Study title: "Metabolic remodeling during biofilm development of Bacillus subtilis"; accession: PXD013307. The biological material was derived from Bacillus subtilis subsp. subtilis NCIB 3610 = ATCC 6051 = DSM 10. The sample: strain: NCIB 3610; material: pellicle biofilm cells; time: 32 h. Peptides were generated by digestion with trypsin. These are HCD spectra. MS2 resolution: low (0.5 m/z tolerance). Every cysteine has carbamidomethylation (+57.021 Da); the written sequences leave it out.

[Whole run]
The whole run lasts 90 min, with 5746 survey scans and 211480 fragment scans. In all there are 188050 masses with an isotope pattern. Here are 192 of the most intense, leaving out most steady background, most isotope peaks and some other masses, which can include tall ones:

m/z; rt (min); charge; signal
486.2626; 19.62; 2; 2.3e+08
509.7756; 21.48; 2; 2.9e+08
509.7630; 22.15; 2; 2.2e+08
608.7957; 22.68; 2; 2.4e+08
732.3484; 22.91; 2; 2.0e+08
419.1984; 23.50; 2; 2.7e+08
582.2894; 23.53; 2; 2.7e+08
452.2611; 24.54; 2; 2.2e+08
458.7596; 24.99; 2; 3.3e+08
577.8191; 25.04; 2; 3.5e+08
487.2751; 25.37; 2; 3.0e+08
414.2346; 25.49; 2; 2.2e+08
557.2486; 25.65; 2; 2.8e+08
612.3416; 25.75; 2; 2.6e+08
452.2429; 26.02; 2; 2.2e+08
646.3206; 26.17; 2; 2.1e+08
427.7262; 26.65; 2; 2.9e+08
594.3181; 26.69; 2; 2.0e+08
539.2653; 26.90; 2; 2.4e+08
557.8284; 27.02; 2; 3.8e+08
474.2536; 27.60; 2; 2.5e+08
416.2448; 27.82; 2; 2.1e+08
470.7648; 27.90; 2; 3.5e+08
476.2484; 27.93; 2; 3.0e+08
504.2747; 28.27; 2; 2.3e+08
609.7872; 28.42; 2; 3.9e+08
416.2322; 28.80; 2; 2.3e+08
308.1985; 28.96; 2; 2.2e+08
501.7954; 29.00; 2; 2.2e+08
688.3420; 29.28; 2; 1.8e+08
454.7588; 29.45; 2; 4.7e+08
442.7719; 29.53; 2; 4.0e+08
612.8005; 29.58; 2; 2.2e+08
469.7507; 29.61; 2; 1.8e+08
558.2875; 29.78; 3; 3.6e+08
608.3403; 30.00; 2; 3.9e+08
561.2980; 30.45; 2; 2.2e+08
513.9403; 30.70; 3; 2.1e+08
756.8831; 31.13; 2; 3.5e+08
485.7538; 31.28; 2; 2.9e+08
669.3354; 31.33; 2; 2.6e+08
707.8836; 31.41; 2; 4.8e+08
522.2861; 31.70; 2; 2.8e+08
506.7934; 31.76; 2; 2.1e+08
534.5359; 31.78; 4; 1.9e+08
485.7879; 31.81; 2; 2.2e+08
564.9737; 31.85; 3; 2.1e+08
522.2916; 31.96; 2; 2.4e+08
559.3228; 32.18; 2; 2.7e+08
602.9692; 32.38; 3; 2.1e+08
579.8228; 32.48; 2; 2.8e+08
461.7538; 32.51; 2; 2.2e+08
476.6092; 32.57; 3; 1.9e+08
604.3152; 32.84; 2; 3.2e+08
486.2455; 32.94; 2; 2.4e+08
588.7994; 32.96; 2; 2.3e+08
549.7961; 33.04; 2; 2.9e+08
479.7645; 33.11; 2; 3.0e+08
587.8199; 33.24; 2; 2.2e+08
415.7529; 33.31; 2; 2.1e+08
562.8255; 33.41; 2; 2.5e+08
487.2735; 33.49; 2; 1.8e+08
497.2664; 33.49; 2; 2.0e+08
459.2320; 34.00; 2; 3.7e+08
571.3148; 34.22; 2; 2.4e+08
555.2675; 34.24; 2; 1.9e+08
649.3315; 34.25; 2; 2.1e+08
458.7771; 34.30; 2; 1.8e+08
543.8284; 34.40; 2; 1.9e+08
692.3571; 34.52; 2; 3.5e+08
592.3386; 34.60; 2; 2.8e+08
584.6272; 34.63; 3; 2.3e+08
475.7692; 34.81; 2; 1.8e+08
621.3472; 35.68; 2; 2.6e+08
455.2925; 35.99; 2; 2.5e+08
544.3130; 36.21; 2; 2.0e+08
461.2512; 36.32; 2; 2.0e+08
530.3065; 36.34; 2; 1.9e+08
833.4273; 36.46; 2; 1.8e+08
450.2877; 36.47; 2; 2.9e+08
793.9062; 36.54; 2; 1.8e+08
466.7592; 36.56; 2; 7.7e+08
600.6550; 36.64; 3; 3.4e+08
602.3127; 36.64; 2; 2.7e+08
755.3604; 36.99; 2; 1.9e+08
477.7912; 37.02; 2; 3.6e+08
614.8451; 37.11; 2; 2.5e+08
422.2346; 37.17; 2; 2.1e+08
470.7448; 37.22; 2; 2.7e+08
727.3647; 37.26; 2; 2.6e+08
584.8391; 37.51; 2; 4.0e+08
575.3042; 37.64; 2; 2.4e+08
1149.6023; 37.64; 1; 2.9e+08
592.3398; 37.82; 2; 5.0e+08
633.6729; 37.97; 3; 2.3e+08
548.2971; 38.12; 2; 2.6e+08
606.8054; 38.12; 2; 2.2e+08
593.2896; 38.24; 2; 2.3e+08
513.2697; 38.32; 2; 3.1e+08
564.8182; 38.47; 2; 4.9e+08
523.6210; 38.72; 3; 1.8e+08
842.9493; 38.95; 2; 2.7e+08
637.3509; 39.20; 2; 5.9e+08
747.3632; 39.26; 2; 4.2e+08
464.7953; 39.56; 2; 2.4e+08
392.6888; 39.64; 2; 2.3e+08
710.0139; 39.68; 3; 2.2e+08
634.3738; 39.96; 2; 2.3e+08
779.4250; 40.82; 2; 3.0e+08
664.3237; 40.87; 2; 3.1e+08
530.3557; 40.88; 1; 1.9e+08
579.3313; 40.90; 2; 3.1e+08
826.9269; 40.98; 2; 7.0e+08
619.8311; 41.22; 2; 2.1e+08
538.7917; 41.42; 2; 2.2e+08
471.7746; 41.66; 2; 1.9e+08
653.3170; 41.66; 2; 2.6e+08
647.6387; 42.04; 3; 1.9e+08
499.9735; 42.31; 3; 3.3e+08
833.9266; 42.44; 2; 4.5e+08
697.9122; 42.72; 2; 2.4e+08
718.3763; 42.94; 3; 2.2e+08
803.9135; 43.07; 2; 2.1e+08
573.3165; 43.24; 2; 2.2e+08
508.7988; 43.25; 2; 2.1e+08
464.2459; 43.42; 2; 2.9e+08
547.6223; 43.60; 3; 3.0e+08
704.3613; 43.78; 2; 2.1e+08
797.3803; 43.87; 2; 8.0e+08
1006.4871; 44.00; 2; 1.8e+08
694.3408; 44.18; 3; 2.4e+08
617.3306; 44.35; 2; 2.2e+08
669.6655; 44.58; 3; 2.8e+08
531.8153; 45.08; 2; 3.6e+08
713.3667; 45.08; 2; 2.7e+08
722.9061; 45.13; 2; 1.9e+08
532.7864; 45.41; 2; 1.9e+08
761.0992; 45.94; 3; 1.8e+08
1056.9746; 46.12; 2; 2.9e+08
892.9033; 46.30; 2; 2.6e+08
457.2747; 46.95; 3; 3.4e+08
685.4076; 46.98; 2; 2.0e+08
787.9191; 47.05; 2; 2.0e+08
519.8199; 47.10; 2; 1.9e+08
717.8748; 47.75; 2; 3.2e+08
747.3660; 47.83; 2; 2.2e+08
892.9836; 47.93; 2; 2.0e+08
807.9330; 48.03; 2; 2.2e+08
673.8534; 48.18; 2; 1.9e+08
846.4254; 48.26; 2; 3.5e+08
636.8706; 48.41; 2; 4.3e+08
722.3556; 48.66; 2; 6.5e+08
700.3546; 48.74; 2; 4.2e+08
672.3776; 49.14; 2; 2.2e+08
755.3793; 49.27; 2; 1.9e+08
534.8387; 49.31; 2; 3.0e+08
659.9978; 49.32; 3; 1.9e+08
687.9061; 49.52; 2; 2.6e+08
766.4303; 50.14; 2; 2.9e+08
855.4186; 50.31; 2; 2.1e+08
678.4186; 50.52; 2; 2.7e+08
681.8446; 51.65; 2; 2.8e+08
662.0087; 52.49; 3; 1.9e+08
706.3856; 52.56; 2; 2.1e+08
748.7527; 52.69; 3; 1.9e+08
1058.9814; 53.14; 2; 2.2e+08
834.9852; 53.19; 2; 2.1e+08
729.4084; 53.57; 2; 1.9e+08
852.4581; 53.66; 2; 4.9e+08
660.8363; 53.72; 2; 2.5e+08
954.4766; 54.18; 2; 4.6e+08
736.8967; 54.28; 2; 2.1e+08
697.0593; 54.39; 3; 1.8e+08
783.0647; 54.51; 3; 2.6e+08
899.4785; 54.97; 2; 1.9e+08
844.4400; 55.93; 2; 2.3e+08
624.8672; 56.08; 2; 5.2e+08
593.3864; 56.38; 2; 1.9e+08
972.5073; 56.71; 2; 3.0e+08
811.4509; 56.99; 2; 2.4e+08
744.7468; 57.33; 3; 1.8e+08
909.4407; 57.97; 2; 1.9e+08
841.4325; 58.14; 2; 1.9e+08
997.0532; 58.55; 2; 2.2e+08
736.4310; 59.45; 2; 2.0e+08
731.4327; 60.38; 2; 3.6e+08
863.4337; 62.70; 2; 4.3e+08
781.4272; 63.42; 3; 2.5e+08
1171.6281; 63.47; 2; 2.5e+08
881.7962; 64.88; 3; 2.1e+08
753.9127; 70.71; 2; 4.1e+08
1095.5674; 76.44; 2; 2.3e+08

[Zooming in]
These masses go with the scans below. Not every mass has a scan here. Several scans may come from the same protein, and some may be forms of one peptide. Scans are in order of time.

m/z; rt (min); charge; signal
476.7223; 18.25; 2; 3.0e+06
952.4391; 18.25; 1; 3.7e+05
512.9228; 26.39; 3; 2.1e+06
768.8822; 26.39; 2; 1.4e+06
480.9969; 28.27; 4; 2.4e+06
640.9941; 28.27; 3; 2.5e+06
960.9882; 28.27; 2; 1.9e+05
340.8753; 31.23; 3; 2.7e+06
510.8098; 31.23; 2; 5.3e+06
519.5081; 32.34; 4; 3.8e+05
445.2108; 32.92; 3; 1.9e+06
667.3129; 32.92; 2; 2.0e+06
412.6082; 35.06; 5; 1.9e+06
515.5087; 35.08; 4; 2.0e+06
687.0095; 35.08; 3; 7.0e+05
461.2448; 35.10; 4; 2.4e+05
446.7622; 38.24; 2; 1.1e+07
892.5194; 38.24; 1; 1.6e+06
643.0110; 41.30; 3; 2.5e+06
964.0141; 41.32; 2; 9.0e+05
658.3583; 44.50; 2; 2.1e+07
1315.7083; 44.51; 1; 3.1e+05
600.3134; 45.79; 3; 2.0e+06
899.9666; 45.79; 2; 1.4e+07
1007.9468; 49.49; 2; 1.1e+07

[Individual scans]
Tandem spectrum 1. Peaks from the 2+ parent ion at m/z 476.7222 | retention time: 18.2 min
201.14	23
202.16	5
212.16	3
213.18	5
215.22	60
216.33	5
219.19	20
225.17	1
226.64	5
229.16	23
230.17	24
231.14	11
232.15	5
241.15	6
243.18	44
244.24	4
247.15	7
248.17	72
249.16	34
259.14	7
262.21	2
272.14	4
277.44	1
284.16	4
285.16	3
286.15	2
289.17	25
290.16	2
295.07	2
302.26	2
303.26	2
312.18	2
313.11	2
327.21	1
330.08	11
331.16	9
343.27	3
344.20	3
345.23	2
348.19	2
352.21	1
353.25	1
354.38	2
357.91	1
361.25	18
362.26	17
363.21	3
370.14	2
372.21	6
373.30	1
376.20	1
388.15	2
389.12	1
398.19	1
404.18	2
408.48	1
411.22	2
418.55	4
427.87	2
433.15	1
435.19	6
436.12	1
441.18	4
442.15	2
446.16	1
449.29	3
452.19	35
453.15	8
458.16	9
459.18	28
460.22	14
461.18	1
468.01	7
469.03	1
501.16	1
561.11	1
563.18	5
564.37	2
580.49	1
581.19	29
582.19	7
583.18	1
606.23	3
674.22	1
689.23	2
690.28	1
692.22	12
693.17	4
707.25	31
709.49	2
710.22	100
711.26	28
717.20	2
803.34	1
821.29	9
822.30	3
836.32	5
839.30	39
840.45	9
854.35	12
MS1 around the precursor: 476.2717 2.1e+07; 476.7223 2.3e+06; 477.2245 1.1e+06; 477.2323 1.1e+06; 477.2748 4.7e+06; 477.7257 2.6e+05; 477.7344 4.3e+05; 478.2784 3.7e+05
Ranked matches: {"LEEEYGGR": "99%"}
Source protein: ATP-dependent protease PrkA (prkA, P39134)
Ion assignments:
232.15	y2
289.17	y3
452.19	y4
581.19	y5
710.22	y6
839.30	y7
243.18	b2
372.21	b3
272.14	y3-NH3
435.19	y4-NH3
563.18	y5-H2O
692.22	y6-H2O
821.29	y7-H2O
215.22	a2
344.20	a3
373.30	b3 13C
436.12	y4-NH3 13C
453.15	y4 13C
564.37	y5-H2O 13C
582.19	y5 13C
693.17	y6-H2O 13C
711.26	y6 13C
840.45	y7 13C

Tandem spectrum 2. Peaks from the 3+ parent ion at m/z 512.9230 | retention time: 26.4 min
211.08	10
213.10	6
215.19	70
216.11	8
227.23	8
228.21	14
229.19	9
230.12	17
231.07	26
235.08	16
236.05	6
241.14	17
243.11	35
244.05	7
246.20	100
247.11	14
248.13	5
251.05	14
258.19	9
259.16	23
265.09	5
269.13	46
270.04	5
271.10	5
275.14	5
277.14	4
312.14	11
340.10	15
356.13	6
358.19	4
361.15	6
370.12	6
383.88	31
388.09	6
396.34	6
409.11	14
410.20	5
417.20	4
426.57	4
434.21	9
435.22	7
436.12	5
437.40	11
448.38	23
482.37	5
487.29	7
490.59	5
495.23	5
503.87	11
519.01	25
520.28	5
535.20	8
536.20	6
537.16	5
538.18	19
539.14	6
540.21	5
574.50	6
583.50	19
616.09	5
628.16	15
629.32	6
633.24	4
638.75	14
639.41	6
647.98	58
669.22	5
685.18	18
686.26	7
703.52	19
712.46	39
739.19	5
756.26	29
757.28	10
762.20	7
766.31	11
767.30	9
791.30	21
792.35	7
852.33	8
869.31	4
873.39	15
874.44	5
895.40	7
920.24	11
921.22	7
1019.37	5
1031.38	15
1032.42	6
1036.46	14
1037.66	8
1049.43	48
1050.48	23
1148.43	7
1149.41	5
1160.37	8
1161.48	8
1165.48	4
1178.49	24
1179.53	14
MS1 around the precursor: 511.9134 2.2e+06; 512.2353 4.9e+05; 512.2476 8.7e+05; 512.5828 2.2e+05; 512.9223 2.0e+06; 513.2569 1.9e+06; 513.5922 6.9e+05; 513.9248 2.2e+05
Compared with scan 1, the neutral mass is about 584.32 Da heavier. The peaks in common include scan 1's b2. Moved by the same mass: that scan's y3 to 873.39 (y8 here), y4 to 1036.46 (y9 here), y5 to 1165.48 (y10 here).
Ranked matches: {"LEEEYGGRIEDVK": "99%"}
Source protein: ATP-dependent protease PrkA (prkA, P39134)
Ion assignments:
246.20	y2
409.11	y7²⁺
873.39	y8
437.40	y8²⁺
1036.46	y9
519.01	y9²⁺
1165.48	y10
583.50	y10²⁺
647.98	y11²⁺
712.46	y12²⁺
243.11	b2
228.21	y2-H2O
215.19	a2
874.44	y8 13C

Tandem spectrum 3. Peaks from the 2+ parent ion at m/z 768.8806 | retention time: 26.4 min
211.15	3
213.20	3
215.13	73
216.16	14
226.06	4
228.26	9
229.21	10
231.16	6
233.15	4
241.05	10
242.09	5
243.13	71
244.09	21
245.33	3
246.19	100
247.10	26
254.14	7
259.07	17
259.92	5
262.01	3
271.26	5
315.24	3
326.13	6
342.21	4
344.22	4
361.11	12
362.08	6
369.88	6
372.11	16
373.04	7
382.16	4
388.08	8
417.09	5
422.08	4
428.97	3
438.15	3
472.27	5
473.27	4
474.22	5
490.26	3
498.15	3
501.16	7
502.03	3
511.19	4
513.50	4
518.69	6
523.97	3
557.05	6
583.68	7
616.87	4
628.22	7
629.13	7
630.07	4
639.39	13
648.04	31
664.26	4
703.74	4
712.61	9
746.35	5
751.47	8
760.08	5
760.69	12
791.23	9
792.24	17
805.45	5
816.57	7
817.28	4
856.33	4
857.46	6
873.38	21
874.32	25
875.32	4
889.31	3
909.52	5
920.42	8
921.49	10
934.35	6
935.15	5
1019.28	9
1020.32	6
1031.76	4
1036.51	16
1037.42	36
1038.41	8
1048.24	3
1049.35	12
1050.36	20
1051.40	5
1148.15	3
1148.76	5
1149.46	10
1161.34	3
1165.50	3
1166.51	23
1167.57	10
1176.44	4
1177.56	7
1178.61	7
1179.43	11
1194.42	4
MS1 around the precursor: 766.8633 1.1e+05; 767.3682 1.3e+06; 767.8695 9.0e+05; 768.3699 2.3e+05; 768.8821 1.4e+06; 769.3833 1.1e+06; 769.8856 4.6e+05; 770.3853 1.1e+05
Same neutral mass as scan 2, at another charge and at about the same time. Recurring here: that scan's b2, y2, y8, y9, y10, y11²⁺ and y12²⁺.
Ranked matches: {"LEEEYGGRIEDVK": "99%"}
Source protein: ATP-dependent protease PrkA (prkA, P39134)
Ion assignments:
246.19	y2
361.11	y3
490.26	y4
873.38	y8
1036.51	y9
1165.50	y10
648.04	y11²⁺
712.61	y12²⁺
243.13	b2
372.11	b3
501.16	b4
664.26	b5
934.35	b8
1176.44	b10
229.21	y2-NH3
472.27	y4-H2O
215.13	a2
935.15	b8 13C

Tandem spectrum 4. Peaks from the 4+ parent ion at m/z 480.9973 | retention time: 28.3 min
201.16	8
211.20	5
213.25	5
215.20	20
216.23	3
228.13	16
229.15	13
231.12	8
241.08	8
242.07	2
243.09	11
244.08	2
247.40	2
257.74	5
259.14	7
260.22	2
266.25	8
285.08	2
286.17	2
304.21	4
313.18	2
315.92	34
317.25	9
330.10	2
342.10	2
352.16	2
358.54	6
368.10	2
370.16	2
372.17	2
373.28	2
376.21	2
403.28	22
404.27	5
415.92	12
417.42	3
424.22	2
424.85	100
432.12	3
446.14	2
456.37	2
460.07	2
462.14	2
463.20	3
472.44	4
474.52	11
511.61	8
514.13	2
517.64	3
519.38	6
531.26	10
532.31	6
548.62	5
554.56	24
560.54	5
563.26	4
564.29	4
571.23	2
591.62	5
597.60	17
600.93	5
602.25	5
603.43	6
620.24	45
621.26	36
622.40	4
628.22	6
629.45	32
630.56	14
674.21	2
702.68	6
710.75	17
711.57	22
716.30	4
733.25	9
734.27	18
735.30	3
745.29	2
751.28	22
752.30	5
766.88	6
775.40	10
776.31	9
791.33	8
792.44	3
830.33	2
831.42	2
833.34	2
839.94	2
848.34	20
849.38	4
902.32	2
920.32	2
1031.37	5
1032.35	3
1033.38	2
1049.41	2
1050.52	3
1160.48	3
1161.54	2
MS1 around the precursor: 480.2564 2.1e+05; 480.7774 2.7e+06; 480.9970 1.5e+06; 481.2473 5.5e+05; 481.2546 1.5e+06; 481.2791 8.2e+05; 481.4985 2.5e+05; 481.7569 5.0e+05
Compared with scan 2, this peptide measures about 384.21 Da heavier. The peaks in common include scan 2's b2. Shifted by that mass, divided by the ion's charge: that scan's y7²⁺ to 600.93 (y10²⁺ here), y8²⁺ to 629.45 (y11²⁺ here), y9²⁺ to 710.75 (y12²⁺ here), y10²⁺ to 775.40 (y13²⁺ here), y11²⁺ to 839.94 (y14²⁺ here).
Ranked matches: {"LEEEYGGRIEDVKVER": "99%"}
Source protein: ATP-dependent protease PrkA (prkA, P39134)
Ion assignments:
304.21	y2
403.28	y3
531.26	y4
315.92	y5²⁺
745.29	y6
600.93	y10²⁺
629.45	y11²⁺
710.75	y12²⁺
474.52	y12³⁺
775.40	y13²⁺
839.94	y14²⁺
243.09	b2
372.17	b3
215.20	a2
751.28	b13-H2O²⁺ or b13-NH3²⁺
404.27	y3 13C

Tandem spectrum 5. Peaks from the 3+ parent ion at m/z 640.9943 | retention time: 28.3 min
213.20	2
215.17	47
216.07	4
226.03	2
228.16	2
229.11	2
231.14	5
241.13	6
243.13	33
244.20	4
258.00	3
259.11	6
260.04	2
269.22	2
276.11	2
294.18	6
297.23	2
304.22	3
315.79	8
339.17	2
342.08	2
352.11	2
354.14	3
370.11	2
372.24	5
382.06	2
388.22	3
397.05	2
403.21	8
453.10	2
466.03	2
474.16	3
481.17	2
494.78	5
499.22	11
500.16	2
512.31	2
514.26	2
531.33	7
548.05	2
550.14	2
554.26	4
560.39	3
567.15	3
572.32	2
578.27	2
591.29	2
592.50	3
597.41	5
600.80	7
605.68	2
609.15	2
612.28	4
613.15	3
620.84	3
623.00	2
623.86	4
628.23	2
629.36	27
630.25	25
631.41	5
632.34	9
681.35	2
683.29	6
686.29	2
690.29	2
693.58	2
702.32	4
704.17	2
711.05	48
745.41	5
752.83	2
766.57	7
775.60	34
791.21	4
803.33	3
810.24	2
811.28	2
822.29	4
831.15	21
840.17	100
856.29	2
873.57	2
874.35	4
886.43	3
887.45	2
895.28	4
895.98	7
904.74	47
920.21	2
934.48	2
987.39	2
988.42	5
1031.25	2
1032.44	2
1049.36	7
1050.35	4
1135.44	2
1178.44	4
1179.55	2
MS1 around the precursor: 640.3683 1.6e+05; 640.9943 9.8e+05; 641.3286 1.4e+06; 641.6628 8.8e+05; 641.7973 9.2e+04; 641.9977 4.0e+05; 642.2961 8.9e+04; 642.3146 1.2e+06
Same neutral mass as scan 4, in a different charge state and at about the same time. The peaks in common include that scan's y4, y5²⁺, y6, y10²⁺, y11²⁺, y12²⁺, y13²⁺ and y14²⁺.
Ranked matches: {"LEEEYGGRIEDVKVER": "99%"}
Source protein: ATP-dependent protease PrkA (prkA, P39134)
Ion assignments:
304.22	y2
403.21	y3
531.33	y4
315.79	y5²⁺
745.41	y6
572.32	y9²⁺
600.80	y10²⁺
629.36	y11²⁺
711.05	y12²⁺
775.60	y13²⁺
840.17	y14²⁺
904.74	y15²⁺
243.13	b2
372.24	b3
934.48	b8
831.15	y14-H2O²⁺
354.14	b3-H2O
215.17	a2

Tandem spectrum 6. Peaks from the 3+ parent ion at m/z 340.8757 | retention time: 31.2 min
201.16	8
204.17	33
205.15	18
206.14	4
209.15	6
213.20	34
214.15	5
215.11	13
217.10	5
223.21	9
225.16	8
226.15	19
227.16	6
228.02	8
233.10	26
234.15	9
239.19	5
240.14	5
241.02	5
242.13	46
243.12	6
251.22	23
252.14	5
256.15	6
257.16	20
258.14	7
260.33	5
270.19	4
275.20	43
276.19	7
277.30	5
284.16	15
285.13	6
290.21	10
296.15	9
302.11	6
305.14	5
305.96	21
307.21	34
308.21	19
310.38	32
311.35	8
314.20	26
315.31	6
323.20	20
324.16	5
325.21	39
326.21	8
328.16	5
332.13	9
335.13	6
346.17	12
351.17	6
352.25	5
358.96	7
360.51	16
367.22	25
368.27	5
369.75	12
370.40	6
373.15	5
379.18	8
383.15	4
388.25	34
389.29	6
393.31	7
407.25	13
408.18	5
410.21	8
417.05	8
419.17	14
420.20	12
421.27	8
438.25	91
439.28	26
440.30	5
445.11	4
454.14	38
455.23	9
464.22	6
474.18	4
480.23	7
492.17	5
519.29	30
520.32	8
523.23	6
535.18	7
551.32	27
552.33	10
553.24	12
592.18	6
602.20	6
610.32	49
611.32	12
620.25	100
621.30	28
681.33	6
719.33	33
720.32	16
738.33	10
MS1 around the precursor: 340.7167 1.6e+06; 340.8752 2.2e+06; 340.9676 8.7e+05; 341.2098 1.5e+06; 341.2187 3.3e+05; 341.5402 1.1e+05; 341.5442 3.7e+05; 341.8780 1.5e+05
Ranked matches: {"STLVTMLKK": "99%"}
Source protein: ATP-dependent protease PrkA (prkA, P39134)
Ion assignments:
275.20	y2
388.25	y3
519.29	y4
620.25	y5
719.33	y6
302.11	b3
438.25	b8²⁺
257.16	y2-H2O
284.16	b3-H2O
389.29	y3 13C
520.32	y4 13C
621.30	y5 13C
720.32	y6 13C

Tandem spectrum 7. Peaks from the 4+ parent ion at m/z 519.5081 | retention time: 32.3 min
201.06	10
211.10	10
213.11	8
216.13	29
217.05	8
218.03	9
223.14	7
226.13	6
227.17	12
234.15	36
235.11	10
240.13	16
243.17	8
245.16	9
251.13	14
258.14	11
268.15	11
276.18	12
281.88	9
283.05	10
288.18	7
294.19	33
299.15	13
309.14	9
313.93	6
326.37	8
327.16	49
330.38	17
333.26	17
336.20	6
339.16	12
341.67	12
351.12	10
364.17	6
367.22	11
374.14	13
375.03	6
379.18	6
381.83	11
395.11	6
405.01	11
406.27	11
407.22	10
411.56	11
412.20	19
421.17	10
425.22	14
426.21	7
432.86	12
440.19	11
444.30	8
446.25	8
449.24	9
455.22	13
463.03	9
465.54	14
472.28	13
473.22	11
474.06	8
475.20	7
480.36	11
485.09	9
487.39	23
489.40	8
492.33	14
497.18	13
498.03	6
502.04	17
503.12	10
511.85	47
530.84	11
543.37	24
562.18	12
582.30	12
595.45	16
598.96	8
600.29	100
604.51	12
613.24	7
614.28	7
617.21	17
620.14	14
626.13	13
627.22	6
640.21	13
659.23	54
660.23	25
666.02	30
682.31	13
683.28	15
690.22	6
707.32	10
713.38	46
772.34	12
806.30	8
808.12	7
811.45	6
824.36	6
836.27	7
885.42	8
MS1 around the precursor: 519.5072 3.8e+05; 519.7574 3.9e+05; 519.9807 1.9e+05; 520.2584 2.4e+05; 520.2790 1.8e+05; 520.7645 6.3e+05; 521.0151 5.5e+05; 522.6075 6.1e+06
Ranked matches: {"GCPM(ox)HEDPLHLIPHHLR": "99%"}
Source protein: ATP-dependent protease PrkA (prkA, P39134)
Ion assignments:
288.18	y2
425.22	y3
562.18	y4
659.23	y5
772.34	y6
511.85	y8²⁺
617.21	y10²⁺
218.03	b2
885.42	y7 or b15-H2O²⁺
660.23	y5 13C

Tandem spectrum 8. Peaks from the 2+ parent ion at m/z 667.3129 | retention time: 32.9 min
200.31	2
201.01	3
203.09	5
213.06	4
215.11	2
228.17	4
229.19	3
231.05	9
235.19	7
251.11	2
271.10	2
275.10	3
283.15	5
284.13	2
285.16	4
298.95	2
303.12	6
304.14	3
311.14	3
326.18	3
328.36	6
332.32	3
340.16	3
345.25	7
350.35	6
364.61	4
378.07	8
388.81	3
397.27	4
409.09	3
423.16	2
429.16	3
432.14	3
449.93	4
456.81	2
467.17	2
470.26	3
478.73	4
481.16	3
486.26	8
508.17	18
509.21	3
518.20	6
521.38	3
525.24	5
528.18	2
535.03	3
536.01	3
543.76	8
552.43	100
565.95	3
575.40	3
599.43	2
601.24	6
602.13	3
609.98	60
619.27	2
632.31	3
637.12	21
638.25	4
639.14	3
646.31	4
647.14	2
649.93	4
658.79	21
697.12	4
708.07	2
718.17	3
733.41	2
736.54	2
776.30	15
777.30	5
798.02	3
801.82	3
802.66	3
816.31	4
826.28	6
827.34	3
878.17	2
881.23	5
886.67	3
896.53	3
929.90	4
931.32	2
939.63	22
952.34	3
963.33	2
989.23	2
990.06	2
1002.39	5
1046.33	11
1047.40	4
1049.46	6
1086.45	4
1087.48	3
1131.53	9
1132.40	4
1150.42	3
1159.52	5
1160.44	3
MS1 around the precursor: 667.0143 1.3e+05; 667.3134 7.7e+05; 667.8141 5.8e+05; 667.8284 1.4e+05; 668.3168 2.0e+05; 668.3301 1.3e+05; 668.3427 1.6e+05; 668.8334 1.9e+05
Ranked matches: {"DDFYREYGIR": "99%"}
Source protein: ATP-dependent protease PrkA (prkA, P39134)
Ion assignments:
345.25	y3
508.17	y4
637.12	y5
552.43	y8²⁺
609.98	y9²⁺
231.05	b2
378.07	b3
826.28	b6
1046.33	b8
1159.52	b9
619.27	y5-H2O
776.30	y6-NH3
213.06	b2-H2O
203.09	a2
1131.53	a9
543.76	y8-H2O²⁺ or y8-NH3²⁺
509.21	y4 13C
638.25	y5 13C
777.30	y6-NH3 13C
827.34	b6 13C
1047.40	b8 13C
1160.44	b9 13C

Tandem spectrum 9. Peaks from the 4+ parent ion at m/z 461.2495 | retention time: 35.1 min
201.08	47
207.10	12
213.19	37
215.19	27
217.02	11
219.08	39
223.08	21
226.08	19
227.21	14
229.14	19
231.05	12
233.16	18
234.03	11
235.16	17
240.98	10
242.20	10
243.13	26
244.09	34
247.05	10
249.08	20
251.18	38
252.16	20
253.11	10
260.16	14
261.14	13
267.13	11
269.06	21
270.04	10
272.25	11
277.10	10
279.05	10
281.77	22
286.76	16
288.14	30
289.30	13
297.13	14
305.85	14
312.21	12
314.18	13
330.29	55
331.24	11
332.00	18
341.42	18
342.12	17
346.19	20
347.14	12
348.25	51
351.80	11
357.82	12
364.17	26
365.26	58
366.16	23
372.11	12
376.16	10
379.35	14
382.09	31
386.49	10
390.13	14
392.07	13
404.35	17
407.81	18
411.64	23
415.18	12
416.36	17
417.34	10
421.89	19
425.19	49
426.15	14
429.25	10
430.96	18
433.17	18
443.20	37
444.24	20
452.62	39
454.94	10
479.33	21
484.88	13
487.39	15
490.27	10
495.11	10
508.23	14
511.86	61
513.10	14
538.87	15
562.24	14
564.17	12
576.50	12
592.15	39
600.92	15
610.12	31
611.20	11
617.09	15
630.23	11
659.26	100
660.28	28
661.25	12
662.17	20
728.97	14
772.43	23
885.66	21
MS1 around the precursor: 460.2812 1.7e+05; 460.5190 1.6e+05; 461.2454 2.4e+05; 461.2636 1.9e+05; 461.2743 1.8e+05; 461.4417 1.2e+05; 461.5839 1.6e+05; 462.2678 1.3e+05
Compared with scan 7, the neutral mass is about 233.03 Da lighter. The peaks in common include scan 7's y2, y3, y4, y5, y6 and y8²⁺.
Ranked matches: {"PMHEDPLHLIPHHLR": "90%"}
Source protein: ATP-dependent protease PrkA (prkA, P39134)
Ion assignments:
288.14	y2
425.19	y3
213.19	y3²⁺
562.24	y4
659.26	y5
330.29	y5²⁺
772.43	y6
443.20	y7²⁺
511.86	y8²⁺
229.14	b2
495.11	b4
610.12	b5
479.33	b8²⁺
201.08	a2
592.15	b10²⁺ or b5-H2O
426.15	y3 13C
611.20	b5 13C
660.28	y5 13C

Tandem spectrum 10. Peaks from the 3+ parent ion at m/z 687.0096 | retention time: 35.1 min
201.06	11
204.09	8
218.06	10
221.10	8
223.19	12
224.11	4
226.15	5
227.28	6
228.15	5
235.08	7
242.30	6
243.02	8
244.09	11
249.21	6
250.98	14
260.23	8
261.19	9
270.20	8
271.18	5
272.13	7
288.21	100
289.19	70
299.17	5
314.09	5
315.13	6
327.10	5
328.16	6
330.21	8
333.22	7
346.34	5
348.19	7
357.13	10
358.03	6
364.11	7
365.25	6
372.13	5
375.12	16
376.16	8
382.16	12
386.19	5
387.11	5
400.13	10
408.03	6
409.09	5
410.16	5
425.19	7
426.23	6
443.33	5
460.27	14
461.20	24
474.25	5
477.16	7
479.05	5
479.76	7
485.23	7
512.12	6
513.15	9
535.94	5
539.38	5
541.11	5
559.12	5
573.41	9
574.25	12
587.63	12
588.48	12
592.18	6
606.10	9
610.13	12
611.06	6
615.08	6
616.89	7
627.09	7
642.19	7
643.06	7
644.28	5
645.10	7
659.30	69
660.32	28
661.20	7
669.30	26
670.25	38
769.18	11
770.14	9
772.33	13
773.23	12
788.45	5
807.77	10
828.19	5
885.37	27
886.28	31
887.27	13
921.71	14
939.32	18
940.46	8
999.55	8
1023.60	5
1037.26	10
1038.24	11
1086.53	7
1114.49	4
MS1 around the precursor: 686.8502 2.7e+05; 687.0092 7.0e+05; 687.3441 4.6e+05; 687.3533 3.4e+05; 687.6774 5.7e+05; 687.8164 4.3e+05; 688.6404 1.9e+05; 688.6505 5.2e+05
Relative to scan 7, the neutral mass is about 16.00 Da lighter. Recurring here: scan 7's b2, y2, y3, y5, y6 and y10²⁺.
Ranked matches: {"GCPMHEDPLHLIPHHLR": "99%"}
Source protein: ATP-dependent protease PrkA (prkA, P39134)
Ion assignments:
288.21	y2
425.19	y3
659.30	y5
772.33	y6
885.37	y7
616.89	y10²⁺
807.77	y13²⁺
921.71	y15²⁺
218.06	b2
315.13	b3
1037.26	b9
587.63	b10²⁺
886.28	b15²⁺
660.32	y5 13C

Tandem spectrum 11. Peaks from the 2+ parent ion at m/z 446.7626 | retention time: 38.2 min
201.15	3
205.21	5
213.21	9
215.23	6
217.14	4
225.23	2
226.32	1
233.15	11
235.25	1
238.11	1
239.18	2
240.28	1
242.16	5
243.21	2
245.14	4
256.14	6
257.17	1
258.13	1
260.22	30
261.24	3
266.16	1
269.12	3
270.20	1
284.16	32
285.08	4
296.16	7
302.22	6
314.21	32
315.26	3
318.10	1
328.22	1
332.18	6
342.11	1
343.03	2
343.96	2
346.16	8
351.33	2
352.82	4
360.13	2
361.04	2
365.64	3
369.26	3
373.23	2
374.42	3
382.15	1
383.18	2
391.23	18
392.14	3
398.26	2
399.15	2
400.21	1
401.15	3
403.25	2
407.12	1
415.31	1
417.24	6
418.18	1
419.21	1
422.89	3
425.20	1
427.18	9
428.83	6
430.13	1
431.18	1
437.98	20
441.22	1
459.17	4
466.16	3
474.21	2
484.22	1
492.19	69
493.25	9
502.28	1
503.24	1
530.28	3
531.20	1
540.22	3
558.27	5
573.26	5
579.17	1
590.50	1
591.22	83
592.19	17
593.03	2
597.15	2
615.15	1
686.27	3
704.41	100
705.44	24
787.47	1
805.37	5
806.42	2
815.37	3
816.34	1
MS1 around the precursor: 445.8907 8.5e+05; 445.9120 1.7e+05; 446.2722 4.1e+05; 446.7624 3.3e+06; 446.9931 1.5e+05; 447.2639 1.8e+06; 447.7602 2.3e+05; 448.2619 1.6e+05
Relative to scan 6, this peptide measures about 128.09 Da lighter. The peaks in common include scan 6's b3. Moved by the same mass: scan 6's y3 to 260.22 (y2 here), y4 to 391.23 (y3 here), y5 to 492.19 (y4 here), y6 to 591.22 (y5 here).
Ranked matches: {"STLVTMLK": "99%"}
Source protein: ATP-dependent protease PrkA (prkA, P39134)
Ion assignments:
260.22	y2
391.23	y3
492.19	y4
591.22	y5
704.41	y6
805.37	y7
302.22	b3
401.15	b4
242.16	y2-H2O
573.26	y5-H2O
284.16	b3-H2O
437.98	precursor-H2O²⁺
392.14	y3 13C
493.25	y4 13C
592.19	y5 13C
705.44	y6 13C
806.42	y7 13C

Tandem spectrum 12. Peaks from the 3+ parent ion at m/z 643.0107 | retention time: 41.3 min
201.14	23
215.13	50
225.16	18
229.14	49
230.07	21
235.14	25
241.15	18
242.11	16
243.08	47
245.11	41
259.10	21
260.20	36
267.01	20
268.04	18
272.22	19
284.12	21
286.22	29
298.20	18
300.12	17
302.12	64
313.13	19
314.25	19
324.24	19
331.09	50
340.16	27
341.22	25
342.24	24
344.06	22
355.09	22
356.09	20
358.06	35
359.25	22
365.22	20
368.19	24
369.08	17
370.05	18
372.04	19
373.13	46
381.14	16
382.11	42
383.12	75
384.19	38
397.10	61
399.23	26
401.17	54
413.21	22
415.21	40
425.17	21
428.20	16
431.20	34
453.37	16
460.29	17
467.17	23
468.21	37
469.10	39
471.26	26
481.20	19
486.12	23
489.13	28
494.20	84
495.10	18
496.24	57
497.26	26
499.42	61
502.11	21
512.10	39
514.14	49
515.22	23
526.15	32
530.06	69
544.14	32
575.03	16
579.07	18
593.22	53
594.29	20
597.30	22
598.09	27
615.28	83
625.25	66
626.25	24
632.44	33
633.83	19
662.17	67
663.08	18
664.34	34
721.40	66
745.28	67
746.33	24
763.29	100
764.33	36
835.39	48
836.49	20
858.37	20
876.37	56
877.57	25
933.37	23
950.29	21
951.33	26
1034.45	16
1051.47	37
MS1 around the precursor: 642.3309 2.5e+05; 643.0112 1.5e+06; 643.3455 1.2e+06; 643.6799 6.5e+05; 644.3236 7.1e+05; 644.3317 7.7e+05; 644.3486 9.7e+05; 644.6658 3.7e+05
Ranked matches: {"KGLEAYTLTDNGAVYAIK": "99%"}
Source protein: ATP-dependent protease PrkA (prkA, P39134)
Ion assignments:
260.20	y2
331.09	y3
494.20	y4
593.22	y5
664.34	y6
721.40	y7
835.39	y8
1051.47	y10
526.15	y10²⁺
428.20	b4
662.17	b6
763.29	b7
382.11	b7²⁺
876.37	b8
489.13	b9²⁺
632.44	b12²⁺
313.13	y3-H2O
481.20	b5-H2O
745.28	b7-H2O
858.37	b8-H2O
495.10	y4 13C
594.29	y5 13C
663.08	b6 13C
746.33	b7-H2O 13C
764.33	b7 13C
836.49	y8 13C

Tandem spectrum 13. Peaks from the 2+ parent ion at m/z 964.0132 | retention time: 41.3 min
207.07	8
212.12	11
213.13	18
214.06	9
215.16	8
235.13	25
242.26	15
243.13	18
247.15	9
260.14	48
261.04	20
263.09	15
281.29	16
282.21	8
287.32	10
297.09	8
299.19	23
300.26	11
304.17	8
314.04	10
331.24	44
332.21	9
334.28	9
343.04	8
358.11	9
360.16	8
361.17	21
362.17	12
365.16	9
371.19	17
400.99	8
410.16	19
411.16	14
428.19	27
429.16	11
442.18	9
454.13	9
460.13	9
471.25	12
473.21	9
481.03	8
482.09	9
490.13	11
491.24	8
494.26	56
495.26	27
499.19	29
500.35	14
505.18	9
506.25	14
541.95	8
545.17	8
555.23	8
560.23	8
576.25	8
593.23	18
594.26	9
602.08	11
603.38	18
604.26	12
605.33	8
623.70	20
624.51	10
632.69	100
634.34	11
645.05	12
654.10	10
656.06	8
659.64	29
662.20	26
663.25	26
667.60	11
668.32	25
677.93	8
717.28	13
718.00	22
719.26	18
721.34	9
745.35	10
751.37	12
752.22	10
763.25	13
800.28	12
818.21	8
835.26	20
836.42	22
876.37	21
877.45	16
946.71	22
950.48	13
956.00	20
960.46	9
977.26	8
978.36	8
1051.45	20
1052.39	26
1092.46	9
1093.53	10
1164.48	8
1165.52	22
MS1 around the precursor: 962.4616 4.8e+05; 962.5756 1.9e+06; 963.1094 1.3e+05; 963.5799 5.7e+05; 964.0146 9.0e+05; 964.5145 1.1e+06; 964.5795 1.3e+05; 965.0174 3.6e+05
The same neutral mass as scan 12, at another charge and at about the same time. Shared peaks include that scan's b8, y2, y3, y4, y5, y7, y8 and y10.
Ranked matches: {"KGLEAYTLTDNGAVYAIK": "99%"}
Source protein: ATP-dependent protease PrkA (prkA, P39134)
Ion assignments:
260.14	y2
331.24	y3
494.26	y4
593.23	y5
721.34	y7
835.26	y8
950.48	y9
1051.45	y10
1164.48	y11
299.19	b3
428.19	b4
499.19	b5
662.20	b6
763.25	b7
876.37	b8
1092.46	b10
243.13	y2-NH3
576.25	y5-NH3
410.16	b4-H2O
745.35	b7-H2O
960.46	b9-NH3
471.25	a5
429.16	b4 13C
594.26	y5 13C

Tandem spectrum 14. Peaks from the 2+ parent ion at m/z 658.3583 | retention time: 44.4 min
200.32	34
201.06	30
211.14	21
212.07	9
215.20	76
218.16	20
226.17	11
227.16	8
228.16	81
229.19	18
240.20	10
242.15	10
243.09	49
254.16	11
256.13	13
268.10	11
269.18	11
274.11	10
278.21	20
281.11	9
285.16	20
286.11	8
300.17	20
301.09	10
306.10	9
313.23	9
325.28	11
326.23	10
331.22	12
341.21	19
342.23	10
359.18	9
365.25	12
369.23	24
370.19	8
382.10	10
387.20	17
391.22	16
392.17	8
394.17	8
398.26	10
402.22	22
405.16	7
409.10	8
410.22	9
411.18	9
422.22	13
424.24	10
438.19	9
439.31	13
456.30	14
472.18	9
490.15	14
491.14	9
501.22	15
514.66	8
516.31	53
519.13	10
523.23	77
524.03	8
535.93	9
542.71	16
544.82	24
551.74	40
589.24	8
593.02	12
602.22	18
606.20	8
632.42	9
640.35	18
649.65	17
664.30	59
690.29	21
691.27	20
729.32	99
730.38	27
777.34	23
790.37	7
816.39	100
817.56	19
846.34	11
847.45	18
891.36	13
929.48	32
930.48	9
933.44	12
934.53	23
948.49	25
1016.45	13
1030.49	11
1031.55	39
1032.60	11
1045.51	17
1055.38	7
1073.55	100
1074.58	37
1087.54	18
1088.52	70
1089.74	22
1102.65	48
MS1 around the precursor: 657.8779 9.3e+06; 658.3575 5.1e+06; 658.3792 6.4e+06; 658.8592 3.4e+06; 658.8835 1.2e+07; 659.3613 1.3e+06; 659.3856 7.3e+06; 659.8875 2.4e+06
Ranked matches: {"IEGSLSPLNVMR": "99%"}
Source protein: ATP-dependent protease PrkA (prkA, P39134)
Ion assignments:
306.10	y2
405.16	y3
519.13	y4
632.42	y5
729.32	y6
365.25	y6²⁺
816.39	y7
929.48	y8
1016.45	y9
1073.55	y10
243.09	b2
300.17	b3
387.20	b4
501.22	y4-H2O
1055.38	y10-H2O
369.23	b4-H2O
215.20	a2
359.18	a4
370.19	b4-H2O 13C
730.38	y6 13C
817.56	y7 13C
930.48	y8 13C
1074.58	y10 13C

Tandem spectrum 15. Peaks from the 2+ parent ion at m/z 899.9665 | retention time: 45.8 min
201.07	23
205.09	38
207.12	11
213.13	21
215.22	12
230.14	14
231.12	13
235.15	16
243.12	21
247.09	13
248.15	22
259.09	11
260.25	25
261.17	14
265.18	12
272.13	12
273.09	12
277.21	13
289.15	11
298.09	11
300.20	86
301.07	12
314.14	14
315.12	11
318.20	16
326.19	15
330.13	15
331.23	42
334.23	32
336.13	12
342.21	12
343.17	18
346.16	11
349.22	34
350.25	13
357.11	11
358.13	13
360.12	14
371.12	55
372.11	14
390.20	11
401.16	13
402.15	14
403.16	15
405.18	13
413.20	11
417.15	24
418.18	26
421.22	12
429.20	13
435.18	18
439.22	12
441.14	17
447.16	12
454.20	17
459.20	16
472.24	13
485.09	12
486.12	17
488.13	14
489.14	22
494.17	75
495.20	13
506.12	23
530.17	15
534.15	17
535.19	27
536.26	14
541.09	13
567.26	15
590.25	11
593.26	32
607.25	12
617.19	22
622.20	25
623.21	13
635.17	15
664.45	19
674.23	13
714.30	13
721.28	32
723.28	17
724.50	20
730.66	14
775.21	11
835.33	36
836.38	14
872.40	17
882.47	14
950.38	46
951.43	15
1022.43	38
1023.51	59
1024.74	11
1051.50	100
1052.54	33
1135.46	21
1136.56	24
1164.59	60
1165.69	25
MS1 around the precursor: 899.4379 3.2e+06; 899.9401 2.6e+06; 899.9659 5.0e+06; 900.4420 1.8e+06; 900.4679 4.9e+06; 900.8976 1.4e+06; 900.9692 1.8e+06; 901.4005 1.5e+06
Compared with scan 12, the neutral mass is about 128.09 Da lighter. The peaks in common include scan 12's y2, y3, y4, y5, y6, y7, y8 and y10. Moved by the same mass: scan 12's b4 to 300.20 (b3 here), b6 to 534.15 (b5 here), b7 to 635.17 (b6 here).
Ranked matches: {"GLEAYTLTDNGAVYAIK": "99%"}
Source protein: ATP-dependent protease PrkA (prkA, P39134)
Ion assignments:
260.25	y2
331.23	y3
494.17	y4
593.26	y5
664.45	y6
721.28	y7
835.33	y8
950.38	y9
1051.50	y10
1164.59	y11
300.20	b3
371.12	b4
534.15	b5
635.17	b6
1135.46	b11
243.12	y2-NH3
617.19	b6-H2O
272.13	a3
343.17	a4
506.12	a5
607.25	a6
372.11	b4 13C
495.20	y4 13C
836.38	y8 13C
951.43	y9 13C
1052.54	y10 13C
1165.69	y11 13C

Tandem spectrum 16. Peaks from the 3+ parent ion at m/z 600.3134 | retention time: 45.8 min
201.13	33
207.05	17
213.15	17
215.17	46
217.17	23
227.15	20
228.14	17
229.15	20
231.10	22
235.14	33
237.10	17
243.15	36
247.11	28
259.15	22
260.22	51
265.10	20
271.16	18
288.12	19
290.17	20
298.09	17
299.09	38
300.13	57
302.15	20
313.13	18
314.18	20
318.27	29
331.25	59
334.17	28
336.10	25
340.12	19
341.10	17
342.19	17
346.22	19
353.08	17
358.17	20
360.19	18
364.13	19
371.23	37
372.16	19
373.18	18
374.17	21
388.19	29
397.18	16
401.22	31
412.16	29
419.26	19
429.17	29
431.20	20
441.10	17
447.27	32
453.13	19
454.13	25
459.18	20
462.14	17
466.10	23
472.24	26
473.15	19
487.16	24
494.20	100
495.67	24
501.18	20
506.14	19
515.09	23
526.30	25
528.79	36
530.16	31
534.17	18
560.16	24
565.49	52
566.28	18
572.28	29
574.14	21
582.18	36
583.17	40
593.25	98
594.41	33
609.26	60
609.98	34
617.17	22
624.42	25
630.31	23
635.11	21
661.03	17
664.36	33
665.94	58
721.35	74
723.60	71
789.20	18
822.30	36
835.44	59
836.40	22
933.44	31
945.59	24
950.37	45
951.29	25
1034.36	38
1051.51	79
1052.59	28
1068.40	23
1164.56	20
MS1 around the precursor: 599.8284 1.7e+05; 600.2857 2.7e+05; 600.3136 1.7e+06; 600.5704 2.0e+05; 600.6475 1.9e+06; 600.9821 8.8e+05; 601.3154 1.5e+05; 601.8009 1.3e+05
The same neutral mass as scan 15, in a different charge state and at about the same time. The peaks in common include that scan's y4, y5, y6, y7, y8, y9, y10 and y11.
Ranked matches: {"GLEAYTLTDNGAVYAIK": "99%"}
Source protein: ATP-dependent protease PrkA (prkA, P39134)
Ion assignments:
260.22	y2
331.25	y3
494.20	y4
593.25	y5
664.36	y6
721.35	y7
835.44	y8
950.37	y9
1051.51	y10
526.30	y10²⁺
1164.56	y11
583.17	y11²⁺
300.13	b3
371.23	b4
534.17	b5
314.18	y3-NH3
594.41	y5 13C
836.40	y8 13C
951.29	y9 13C
1052.59	y10 13C

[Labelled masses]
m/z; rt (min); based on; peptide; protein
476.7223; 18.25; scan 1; LEEEYGGR; prkA
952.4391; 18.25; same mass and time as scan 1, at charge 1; LEEEYGGR; prkA
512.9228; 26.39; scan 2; LEEEYGGRIEDVK; prkA
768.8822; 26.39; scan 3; LEEEYGGRIEDVK; prkA
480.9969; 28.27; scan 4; LEEEYGGRIEDVKVER; prkA
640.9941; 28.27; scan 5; LEEEYGGRIEDVKVER; prkA
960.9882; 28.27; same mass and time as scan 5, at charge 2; LEEEYGGRIEDVKVER; prkA
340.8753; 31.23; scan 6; STLVTMLKK; prkA
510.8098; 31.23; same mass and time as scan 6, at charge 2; STLVTMLKK; prkA
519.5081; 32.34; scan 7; GCPM(ox)HEDPLHLIPHHLR; prkA
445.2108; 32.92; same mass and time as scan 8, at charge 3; DDFYREYGIR; prkA
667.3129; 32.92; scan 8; DDFYREYGIR; prkA
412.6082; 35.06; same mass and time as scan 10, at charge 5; GCPMHEDPLHLIPHHLR; prkA
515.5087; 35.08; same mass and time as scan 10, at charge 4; GCPMHEDPLHLIPHHLR; prkA
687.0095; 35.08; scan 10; GCPMHEDPLHLIPHHLR; prkA
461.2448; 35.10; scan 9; PMHEDPLHLIPHHLR; prkA
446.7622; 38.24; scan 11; STLVTMLK; prkA
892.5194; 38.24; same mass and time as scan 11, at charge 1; STLVTMLK; prkA
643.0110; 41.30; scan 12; KGLEAYTLTDNGAVYAIK; prkA
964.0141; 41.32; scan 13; KGLEAYTLTDNGAVYAIK; prkA
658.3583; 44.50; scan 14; IEGSLSPLNVMR; prkA
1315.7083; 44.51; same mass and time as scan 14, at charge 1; IEGSLSPLNVMR; prkA
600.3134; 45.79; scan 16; GLEAYTLTDNGAVYAIK; prkA
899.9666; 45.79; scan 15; GLEAYTLTDNGAVYAIK; prkA
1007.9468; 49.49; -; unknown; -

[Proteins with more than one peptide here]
- Scans 1, 2, 3, 4, 5, 6, 7, 8, 9, 10, 11, 12, 13, 14, 15 and 16: 11 peptides of ATP-dependent protease PrkA (prkA, P39134). These scans cover residues 109-189 of its 631 residues.